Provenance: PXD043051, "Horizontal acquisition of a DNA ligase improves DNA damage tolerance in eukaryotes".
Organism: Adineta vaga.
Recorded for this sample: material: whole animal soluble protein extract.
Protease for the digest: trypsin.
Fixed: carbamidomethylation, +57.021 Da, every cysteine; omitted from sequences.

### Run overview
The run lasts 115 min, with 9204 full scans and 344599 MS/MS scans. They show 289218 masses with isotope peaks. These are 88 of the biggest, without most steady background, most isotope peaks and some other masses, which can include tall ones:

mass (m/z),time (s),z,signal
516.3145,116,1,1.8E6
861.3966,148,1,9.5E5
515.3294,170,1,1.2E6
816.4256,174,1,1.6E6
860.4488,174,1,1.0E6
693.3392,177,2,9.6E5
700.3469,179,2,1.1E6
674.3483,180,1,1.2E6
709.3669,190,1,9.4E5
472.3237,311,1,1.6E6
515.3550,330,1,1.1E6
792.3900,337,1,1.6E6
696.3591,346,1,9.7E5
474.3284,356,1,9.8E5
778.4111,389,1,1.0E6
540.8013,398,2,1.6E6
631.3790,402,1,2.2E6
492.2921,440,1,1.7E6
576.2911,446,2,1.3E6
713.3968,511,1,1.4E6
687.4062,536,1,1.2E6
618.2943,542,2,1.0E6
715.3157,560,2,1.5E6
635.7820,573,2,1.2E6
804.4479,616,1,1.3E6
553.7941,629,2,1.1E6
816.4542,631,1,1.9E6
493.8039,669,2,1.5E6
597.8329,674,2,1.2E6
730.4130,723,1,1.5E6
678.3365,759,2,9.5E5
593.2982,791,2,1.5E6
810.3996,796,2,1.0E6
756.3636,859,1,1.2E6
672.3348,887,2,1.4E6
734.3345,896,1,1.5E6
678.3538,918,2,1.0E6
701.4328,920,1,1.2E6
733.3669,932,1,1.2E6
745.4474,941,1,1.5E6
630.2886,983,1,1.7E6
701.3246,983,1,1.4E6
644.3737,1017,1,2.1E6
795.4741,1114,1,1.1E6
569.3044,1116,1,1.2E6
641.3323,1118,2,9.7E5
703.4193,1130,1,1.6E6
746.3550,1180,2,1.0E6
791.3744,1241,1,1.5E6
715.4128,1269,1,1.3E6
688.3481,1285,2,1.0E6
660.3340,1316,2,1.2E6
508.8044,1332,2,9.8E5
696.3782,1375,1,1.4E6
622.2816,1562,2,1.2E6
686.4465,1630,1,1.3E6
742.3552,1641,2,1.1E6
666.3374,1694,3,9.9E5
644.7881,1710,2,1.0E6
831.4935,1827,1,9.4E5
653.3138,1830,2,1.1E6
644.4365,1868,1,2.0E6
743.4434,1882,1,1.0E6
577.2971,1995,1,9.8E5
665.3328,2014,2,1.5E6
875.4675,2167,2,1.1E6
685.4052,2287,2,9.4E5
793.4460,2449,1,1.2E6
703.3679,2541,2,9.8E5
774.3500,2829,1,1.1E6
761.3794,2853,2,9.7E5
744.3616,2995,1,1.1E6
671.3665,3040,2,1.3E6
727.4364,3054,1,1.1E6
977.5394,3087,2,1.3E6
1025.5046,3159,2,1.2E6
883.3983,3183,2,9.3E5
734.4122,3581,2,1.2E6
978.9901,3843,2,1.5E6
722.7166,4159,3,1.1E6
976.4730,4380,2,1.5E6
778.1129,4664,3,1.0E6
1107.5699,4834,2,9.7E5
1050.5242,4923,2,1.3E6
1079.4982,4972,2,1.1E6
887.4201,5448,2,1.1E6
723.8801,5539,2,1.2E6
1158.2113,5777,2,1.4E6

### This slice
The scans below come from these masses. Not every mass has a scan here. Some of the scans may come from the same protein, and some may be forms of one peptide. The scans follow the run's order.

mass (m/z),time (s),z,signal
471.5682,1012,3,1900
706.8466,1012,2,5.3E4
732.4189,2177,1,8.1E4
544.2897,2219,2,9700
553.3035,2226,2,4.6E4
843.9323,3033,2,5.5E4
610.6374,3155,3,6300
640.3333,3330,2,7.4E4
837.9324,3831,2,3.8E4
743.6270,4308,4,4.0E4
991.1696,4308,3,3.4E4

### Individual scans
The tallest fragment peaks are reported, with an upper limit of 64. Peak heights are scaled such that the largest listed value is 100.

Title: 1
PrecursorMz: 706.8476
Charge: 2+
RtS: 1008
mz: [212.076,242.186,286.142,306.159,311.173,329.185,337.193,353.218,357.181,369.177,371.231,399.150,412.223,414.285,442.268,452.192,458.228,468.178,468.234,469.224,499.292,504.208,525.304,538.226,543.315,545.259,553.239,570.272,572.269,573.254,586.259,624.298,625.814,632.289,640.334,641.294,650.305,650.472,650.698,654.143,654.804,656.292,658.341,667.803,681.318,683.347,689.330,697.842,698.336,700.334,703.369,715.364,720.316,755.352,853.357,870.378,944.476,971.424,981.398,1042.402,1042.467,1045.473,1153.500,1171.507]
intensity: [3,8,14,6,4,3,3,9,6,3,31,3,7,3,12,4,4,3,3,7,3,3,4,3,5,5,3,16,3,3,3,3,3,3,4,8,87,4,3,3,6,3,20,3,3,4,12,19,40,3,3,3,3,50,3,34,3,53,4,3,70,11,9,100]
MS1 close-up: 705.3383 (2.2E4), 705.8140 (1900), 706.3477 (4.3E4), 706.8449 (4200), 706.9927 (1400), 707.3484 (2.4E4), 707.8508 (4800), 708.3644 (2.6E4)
Candidate: LKEATDGQTYMR - confident
Source protein: Spectrin alpha chain (EDS130_LOCUS7387, A0A813WB21, Adineta ricciae)
Assigned peaks: b2+ = 242.186, y2+ = 306.159, int. KEA-H2O = 311.173, int. KEA = 329.185, b3-H2O+ = 353.218, y6-H2O++ = 369.177, b3+ = 371.231, b4+ = 442.268, y3-NH3+ = 452.192, y3+ = 469.224, b5-H2O+ = 525.304, b5+ = 543.315, b10-H2O++ = 545.259, y4-NH3+ = 553.239, y4+ = 570.272, y10++ = 586.259, b6-H2O+ = 640.334, y11-H2O++ = 641.294, y11++ = 650.305, b6+ = 658.341, precursor-H2O++ = 697.842, y5+ = 698.336, b7+ = 715.364, y6+ = 755.352, y7-NH3+ = 853.357, y7+ = 870.378, b9+ = 944.476, y8+ = 971.424, y9+ = 1042.467, y10-H2O+ = 1153.500, y10+ = 1171.507

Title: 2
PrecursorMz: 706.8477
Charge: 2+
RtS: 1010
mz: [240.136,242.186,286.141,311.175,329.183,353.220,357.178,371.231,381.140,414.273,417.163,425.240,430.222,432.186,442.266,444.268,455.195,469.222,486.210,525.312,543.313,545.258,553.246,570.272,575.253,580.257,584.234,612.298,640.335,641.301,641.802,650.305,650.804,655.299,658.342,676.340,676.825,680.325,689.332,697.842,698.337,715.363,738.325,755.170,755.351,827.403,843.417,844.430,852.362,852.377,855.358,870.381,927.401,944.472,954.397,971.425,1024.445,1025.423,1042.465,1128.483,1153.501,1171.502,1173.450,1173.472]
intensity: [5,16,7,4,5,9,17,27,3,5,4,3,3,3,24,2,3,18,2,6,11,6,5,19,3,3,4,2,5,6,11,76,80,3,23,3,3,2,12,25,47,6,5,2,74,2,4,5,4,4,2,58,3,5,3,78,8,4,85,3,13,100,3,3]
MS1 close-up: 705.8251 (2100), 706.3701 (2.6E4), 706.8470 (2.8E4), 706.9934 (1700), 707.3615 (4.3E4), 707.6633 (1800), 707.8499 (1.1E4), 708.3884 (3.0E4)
Same precursor as scan 1 and at about the same time. Shared peaks include that scan's y4+, y5+, y6+, y7+, y8+, y9+, y10+ and y11++.
Candidate: LKEATDGQTYMR - confident
Source protein: Spectrin alpha chain (EDS130_LOCUS7387, A0A813WB21, Adineta ricciae)
Assigned peaks: b2+ = 242.186, int. KEA-H2O = 311.175, int. KEA = 329.183, b3-H2O+ = 353.220, b3+ = 371.231, a4+ = 414.273, int. EATD = 417.163, b4-NH3+ = 425.240, b4+ = 442.266, y3+ = 469.222, y8++ = 486.210, b5+ = 543.313, b10-H2O++ = 545.258, y4-NH3+ = 553.246, y4+ = 570.272, b6-H2O+ = 640.335, y11-H2O++ = 641.301, y11++ = 650.305, y11++ M+1 = 650.804, b6+ = 658.342, y5-H2O+ = 680.325, precursor-H2O++ = 697.842, y5+ = 698.337, b7+ = 715.363, y6-NH3+ = 738.325, y6+ = 755.351, b8+ = 843.417, y7-H2O+ = 852.362, y7+ = 870.381, b9+ = 944.472, y8-NH3+ = 954.397, y8+ = 971.425, y9-H2O+ = 1024.445, y9+ = 1042.465, y10-H2O+ = 1153.501, y10+ = 1171.502

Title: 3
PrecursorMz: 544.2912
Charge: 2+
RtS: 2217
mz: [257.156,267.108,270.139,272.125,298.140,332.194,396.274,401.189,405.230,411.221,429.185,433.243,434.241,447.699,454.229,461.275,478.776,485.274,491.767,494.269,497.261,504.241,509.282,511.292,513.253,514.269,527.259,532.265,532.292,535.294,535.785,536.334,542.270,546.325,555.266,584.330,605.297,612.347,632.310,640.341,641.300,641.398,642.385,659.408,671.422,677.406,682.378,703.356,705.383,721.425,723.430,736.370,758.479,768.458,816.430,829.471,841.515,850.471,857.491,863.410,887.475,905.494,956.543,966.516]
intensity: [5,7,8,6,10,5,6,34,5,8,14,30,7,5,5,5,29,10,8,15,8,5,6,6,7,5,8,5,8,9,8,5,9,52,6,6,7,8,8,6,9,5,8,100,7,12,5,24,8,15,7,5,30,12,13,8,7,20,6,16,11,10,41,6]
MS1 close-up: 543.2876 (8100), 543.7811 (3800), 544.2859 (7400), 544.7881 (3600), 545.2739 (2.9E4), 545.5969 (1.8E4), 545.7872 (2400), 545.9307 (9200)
Candidate: MDT(-h2o)VILTGQK - leaning or MD(-h2o)TVILTGQK - doubtful
The doubt is over which residue is modified.
Source protein: Spectrin alpha chain (EDS130_LOCUS7387, A0A813WB21, Adineta ricciae)
Assigned peaks for the leading candidate: int. DT(-h2o)V = 298.140, y3+ = 332.194, a4+ = 401.189, b4+ = 429.185, y4+ = 433.243, y9++ = 478.776, a5+ = 514.269, precursor-H2O++ = 535.294, precursor-NH3++ = 535.785, b5+ = 542.270, y5+ = 546.325, y6-H2O+ = 641.398, y6-NH3+ = 642.385, y6+ = 659.408, y7+ = 758.479, y8+ = 841.515, y9+ = 956.543

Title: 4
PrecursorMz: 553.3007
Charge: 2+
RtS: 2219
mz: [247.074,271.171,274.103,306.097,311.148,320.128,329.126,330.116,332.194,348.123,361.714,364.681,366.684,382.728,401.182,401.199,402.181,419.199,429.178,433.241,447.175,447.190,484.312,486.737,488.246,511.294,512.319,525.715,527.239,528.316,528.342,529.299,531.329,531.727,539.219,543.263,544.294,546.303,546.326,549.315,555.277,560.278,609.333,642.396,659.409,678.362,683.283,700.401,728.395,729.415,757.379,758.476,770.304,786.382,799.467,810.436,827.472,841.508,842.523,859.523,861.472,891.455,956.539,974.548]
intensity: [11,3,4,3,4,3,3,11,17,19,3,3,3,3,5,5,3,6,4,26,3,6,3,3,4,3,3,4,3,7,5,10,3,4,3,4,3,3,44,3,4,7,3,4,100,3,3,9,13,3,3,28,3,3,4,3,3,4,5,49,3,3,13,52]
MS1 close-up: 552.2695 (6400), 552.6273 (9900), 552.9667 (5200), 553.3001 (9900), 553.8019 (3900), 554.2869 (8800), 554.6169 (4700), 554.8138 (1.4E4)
Candidate: MDTVILTGQK - confident
Source protein: Spectrin alpha chain (EDS130_LOCUS7387, A0A813WB21, Adineta ricciae)
Assigned peaks: b2+ = 247.074, a3+ = 320.128, b3-H2O+ = 330.116, y3+ = 332.194, b3+ = 348.123, a4+ = 419.199, b4-H2O+ = 429.178, y4+ = 433.241, b4+ = 447.190, y5-H2O+ = 528.316, y5-NH3+ = 529.299, precursor-H2O++ = 544.294, y5+ = 546.326, b5+ = 560.278, y6+ = 659.409, y7+ = 758.476, y8-H2O+ = 841.508, y8+ = 859.523, y9-H2O+ = 956.539, y9+ = 974.548

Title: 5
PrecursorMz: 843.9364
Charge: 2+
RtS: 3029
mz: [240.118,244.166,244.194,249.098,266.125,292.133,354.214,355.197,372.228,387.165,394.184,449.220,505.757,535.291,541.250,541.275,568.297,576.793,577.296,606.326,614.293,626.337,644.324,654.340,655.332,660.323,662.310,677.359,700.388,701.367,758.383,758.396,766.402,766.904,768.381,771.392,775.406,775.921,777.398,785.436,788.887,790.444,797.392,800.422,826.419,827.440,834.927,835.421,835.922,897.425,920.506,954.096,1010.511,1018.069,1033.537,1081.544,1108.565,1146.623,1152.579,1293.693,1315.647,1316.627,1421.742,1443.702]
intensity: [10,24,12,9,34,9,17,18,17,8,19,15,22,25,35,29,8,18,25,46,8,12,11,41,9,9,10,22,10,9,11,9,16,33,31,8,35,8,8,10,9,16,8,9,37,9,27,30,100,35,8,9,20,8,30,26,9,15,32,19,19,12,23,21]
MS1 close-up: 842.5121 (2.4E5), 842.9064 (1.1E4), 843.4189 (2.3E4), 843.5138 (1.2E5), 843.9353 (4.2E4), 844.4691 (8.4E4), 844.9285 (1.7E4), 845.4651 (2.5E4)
Candidate: HQQFLNELAAYQPK - confident
Source protein: Spectrin alpha chain (EDS130_LOCUS7387, A0A813WB21, Adineta ricciae)
Assigned peaks: y2+ = 244.166, b2-NH3+ = 249.098, b2+ = 266.125, y3-H2O+ = 354.214, y3-NH3+ = 355.197, y3+ = 372.228, b3+ = 394.184, b7++ = 449.220, b8++ = 505.757, y4+ = 535.291, b4+ = 541.250, b9++ = 541.275, b10++ = 576.793, b10++ M+1 = 577.296, y5+ = 606.326, b5+ = 654.340, y6+ = 677.359, y13-H2O++ = 766.402, y13-NH3++ = 766.904, b6+ = 768.381, y13++ = 775.406, y7+ = 790.444, precursor-H2O++ = 834.927, precursor-NH3++ = 835.421, b7+ = 897.425, b8+ = 1010.511, y9+ = 1033.537, b9+ = 1081.544, y10+ = 1146.623, b10+ = 1152.579, y11+ = 1293.693, b11+ = 1315.647, y12+ = 1421.742, b12+ = 1443.702

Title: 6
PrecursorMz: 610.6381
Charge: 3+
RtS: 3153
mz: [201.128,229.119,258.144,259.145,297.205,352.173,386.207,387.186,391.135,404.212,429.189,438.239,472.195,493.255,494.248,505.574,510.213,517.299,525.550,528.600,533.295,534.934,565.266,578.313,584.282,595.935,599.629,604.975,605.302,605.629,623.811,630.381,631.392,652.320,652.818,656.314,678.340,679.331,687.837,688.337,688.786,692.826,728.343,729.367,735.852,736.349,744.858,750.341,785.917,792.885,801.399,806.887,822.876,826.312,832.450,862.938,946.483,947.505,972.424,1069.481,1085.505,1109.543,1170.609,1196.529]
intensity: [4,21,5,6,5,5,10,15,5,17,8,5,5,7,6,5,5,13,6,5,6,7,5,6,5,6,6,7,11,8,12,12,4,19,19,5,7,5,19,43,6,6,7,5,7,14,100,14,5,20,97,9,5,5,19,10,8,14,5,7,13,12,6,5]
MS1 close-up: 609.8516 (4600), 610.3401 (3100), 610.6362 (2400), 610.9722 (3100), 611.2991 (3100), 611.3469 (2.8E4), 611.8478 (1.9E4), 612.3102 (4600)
Candidate: DLLNAGHYNSDLIQEK - confident
Source protein: Spectrin alpha chain (EDS130_LOCUS7387, A0A813WB21, Adineta ricciae)
Assigned peaks: b2+ = 229.119, y2-H2O+ = 258.144, b7-H2O++ = 352.173, y3-H2O+ = 386.207, y3-NH3+ = 387.186, y3+ = 404.212, int. AGHY = 429.189, b4-H2O+ = 438.239, int. GHYN = 472.195, y4+ = 517.299, precursor-NH3+++ = 604.975, y10++ = 623.811, y5+ = 630.381, y11++ = 652.320, y11++ M+1 = 652.818, y12-NH3++ = 679.331, y12++ = 687.837, y13-H2O++ = 735.852, y13-NH3++ = 736.349, y13++ = 744.858, y14-NH3++ = 792.885, y14++ = 801.399, y7+ = 832.450, y8+ = 946.483, b10+ = 1085.505, y9+ = 1109.543

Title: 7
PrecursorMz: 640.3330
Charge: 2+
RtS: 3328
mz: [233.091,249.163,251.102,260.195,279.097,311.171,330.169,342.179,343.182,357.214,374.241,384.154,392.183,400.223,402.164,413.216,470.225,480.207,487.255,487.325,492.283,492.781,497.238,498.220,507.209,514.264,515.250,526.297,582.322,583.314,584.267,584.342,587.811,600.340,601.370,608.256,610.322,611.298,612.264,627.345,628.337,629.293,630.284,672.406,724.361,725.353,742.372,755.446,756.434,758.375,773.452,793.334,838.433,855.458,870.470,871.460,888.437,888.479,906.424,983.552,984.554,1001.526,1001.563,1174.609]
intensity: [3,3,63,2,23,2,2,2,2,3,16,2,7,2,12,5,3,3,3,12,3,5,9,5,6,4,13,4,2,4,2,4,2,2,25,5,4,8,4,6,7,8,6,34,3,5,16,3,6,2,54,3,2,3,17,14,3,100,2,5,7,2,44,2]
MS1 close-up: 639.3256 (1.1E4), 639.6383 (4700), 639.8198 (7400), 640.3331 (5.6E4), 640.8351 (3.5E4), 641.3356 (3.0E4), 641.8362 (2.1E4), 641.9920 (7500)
Candidate: DYLDTANINIK - confident
Source protein: Spectrin alpha chain (EDS130_LOCUS7387, A0A813WB21, Adineta ricciae)
Assigned peaks: a2+ = 251.102, y2+ = 260.195, b2+ = 279.097, int. NIN = 342.179, y3-NH3+ = 357.214, y3+ = 374.241, b3+ = 392.183, int. DTAN = 402.164, int. ANIN = 413.216, y4+ = 487.325, y9-H2O++ = 492.283, b4+ = 507.209, y5-NH3+ = 584.342, y5+ = 601.370, b5+ = 608.256, y6+ = 672.406, y7-H2O+ = 755.446, y7-NH3+ = 756.434, y7+ = 773.452, b7+ = 793.334, y8-H2O+ = 870.470, y8-NH3+ = 871.460, y8+ = 888.479, b8+ = 906.424, y9-H2O+ = 983.552, y9+ = 1001.563

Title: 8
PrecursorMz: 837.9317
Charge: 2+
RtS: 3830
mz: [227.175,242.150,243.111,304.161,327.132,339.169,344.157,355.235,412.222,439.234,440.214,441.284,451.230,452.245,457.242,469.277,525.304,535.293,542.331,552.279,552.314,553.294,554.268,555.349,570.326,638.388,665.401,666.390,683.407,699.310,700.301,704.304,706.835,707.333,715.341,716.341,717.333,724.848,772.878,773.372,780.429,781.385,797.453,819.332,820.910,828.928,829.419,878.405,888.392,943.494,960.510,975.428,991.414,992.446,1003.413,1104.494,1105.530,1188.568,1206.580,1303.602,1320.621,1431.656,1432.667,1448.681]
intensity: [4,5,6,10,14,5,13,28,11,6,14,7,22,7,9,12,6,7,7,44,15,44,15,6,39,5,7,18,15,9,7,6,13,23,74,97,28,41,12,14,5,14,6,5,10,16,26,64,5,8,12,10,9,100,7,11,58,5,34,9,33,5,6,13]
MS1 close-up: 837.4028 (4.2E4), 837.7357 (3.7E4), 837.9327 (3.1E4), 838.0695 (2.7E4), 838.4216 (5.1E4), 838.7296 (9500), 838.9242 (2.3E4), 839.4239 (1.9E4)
Candidate: LLQNTLNYYTFER - confident
Source protein: Spectrin alpha chain (EDS130_LOCUS7387, A0A813WB21, Adineta ricciae)
Assigned peaks: b2+ = 227.175, int. LQ = 242.150, int. QN = 243.111, y2+ = 304.161, int. YY = 327.132, int. QNT = 344.157, b3+ = 355.235, a4+ = 441.284, y3+ = 451.230, int. LQNT = 457.242, b4+ = 469.277, a5+ = 542.331, y4+ = 552.279, b5-H2O+ = 552.314, b5-NH3+ = 553.294, b5+ = 570.326, b6-H2O+ = 665.401, b6+ = 683.407, y5+ = 715.341, y11++ = 724.848, y12-NH3++ = 772.878, b7-NH3+ = 780.429, y12++ = 781.385, b7+ = 797.453, precursor-H2O++ = 828.928, precursor-NH3++ = 829.419, y6+ = 878.405, b8-NH3+ = 943.494, b8+ = 960.510, y7-NH3+ = 975.428, y7+ = 992.446, y8+ = 1105.530, y9-H2O+ = 1188.568, y9+ = 1206.580, y10-NH3+ = 1303.602, y10+ = 1320.621, y11-NH3+ = 1431.656, y11-NH3+ M+1 = 1432.667, y11+ = 1448.681

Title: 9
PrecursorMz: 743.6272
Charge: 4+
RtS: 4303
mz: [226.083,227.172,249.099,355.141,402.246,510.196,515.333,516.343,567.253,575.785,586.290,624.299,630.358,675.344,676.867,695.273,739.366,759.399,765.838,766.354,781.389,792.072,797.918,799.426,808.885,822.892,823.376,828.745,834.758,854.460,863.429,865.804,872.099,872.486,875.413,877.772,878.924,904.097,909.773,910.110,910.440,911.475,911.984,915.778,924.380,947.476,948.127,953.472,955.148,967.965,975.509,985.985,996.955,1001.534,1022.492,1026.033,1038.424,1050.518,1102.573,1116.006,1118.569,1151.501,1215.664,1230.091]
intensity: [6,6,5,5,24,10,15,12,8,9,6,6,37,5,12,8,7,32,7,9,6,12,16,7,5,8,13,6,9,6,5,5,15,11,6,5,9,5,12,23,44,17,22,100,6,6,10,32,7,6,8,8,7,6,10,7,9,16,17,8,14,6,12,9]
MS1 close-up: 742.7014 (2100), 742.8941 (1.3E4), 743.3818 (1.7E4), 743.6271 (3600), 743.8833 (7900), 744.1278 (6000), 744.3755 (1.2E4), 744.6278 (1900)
Candidate: LIDEQHGQTQNINQHLTELEDILNR - confident
Source protein: Spectrin alpha chain (EDS130_LOCUS7387, A0A813WB21, Adineta ricciae)
Assigned peaks: b2+ = 227.172, y3+ = 402.246, int. DEQH = 510.196, y4+ = 515.333, b10++ = 575.785, b15+++ = 586.290, b11-NH3++ = 624.299, y5+ = 630.358, y11++ = 676.867, precursor-NH3++++ = 739.366, y6+ = 759.399, b20+++ = 781.389, y13++ = 797.918, y14++ = 854.460, y7+ = 872.486, b15++ = 878.924, y15++ = 911.475, y15++ M+1 = 911.984, y23+++ = 915.778, y24+++ = 953.472, y16++ = 975.509, b17++ = 985.985, y8+ = 1001.534, b9+ = 1022.492, y17++ = 1026.033, b18++ = 1050.518, y9+ = 1102.573, y19++ = 1118.569, y10+ = 1215.664

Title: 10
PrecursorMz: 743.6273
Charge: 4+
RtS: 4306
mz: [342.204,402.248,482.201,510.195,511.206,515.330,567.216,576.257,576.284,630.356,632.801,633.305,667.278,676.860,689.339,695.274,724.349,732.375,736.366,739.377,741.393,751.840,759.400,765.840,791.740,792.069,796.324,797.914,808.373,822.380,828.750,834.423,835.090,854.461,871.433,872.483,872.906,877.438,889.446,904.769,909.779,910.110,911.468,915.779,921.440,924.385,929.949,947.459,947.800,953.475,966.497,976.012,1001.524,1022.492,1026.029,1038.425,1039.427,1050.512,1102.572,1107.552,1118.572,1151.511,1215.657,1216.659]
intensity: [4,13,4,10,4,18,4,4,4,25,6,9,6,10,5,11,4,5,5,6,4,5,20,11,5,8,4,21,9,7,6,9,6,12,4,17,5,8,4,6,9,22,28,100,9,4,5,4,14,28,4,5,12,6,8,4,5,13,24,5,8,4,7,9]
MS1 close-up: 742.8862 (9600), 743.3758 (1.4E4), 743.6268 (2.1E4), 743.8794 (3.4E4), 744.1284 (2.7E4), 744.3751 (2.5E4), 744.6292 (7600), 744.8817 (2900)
The same precursor as scan 9 and at about the same time. Shared peaks include scan 9's y11++, y13++, y14++, y15++, y17++, y19++, y23+++ and y24+++.
Candidate: LIDEQHGQTQNINQHLTELEDILNR - confident
Source protein: Spectrin alpha chain (EDS130_LOCUS7387, A0A813WB21, Adineta ricciae)
Assigned peaks: b3+ = 342.204, y3+ = 402.248, int. DEQH = 510.195, y4+ = 515.330, y5+ = 630.356, b11++ = 632.801, b11++ M+1 = 633.305, y11++ = 676.860, b12++ = 689.339, y12-NH3++ = 732.375, b6+ = 736.366, precursor-NH3++++ = 739.377, y6-H2O+ = 741.393, y6+ = 759.400, y20+++ = 791.740, y20+++ M+1 = 792.069, y13++ = 797.914, y21+++ = 834.423, y14++ = 854.461, y7+ = 872.483, y22+++ = 877.438, y15++ = 911.468, y23+++ = 915.779, b8+ = 921.440, y24+++ = 953.475, y16-H2O++ = 966.497, y8+ = 1001.524, b9+ = 1022.492, y17++ = 1026.029, b18++ = 1050.512, y9+ = 1102.572, y19++ = 1118.572, y10+ = 1215.657, y10+ M+1 = 1216.659

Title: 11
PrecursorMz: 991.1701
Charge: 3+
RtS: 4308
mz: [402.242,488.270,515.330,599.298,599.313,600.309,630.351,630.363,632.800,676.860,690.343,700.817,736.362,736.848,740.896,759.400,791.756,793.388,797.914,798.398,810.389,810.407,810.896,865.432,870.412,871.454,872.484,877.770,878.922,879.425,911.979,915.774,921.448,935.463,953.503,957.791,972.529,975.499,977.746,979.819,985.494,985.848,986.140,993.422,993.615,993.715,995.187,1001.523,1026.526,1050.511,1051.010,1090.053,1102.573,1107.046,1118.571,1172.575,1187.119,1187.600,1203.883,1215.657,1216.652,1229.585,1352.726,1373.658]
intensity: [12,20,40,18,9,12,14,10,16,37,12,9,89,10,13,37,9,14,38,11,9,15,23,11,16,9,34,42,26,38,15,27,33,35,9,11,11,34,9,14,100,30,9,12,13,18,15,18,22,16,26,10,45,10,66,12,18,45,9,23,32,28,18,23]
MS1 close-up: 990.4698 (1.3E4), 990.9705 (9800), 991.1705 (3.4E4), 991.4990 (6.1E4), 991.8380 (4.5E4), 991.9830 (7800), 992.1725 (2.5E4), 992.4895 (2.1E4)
The same neutral mass as scan 10, in a different charge state and at about the same time. Shared peaks include that scan's y7+, y8+, y9+, y10+, y11++, y13++, y19++ and y23+++.
Candidate: LIDEQHGQTQNINQHLTELEDILNR - confident
Source protein: Spectrin alpha chain (EDS130_LOCUS7387, A0A813WB21, Adineta ricciae)
Assigned peaks: y3+ = 402.242, y4+ = 515.330, b5+ = 599.298, y5+ = 630.351, b11++ = 632.800, y11++ = 676.860, b6+ = 736.362, y12++ = 740.896, y6+ = 759.400, b7+ = 793.388, y13++ = 797.914, b14++ = 810.389, b15-NH3++ = 870.412, y7+ = 872.484, b15++ = 878.922, b15++ M+1 = 879.425, y23+++ = 915.774, b8+ = 921.448, b16++ = 935.463, y16++ = 975.499, precursor-NH3+++ = 985.494, y8+ = 1001.523, b18++ = 1050.511, b18++ M+1 = 1051.010, y18++ = 1090.053, y9+ = 1102.573, b19++ = 1107.046, y19++ = 1118.571, y20++ = 1187.119, y10+ = 1215.657, y10+ M+1 = 1216.652, y11+ = 1352.726

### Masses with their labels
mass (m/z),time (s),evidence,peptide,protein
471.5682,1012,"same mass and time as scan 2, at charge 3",LKEATDGQTYMR,Spectrin alpha chain (A0A813WB21)
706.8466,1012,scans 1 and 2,LKEATDGQTYMR,Spectrin alpha chain (A0A813WB21)
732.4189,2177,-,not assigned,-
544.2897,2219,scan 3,MDT(-h2o)VILTGQK (site uncertain),Spectrin alpha chain (A0A813WB21)
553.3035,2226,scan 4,MDTVILTGQK,Spectrin alpha chain (A0A813WB21)
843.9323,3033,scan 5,HQQFLNELAAYQPK,Spectrin alpha chain (A0A813WB21)
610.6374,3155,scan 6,DLLNAGHYNSDLIQEK,Spectrin alpha chain (A0A813WB21)
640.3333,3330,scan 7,DYLDTANINIK,Spectrin alpha chain (A0A813WB21)
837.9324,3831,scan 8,LLQNTLNYYTFER,Spectrin alpha chain (A0A813WB21)
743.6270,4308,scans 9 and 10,LIDEQHGQTQNINQHLTELEDILNR,Spectrin alpha chain (A0A813WB21)
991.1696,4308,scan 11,LIDEQHGQTQNINQHLTELEDILNR,Spectrin alpha chain (A0A813WB21)

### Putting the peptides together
- Scans 1, 2, 3, 4, 5, 6, 7, 8, 9, 10 and 11: 7 peptides of Spectrin alpha chain (EDS130_LOCUS7387, A0A813WB21, Adineta ricciae). These scans cover residues 438-453, 474-486, 506-516, 520-568 and 580-591 of its 2350 residues.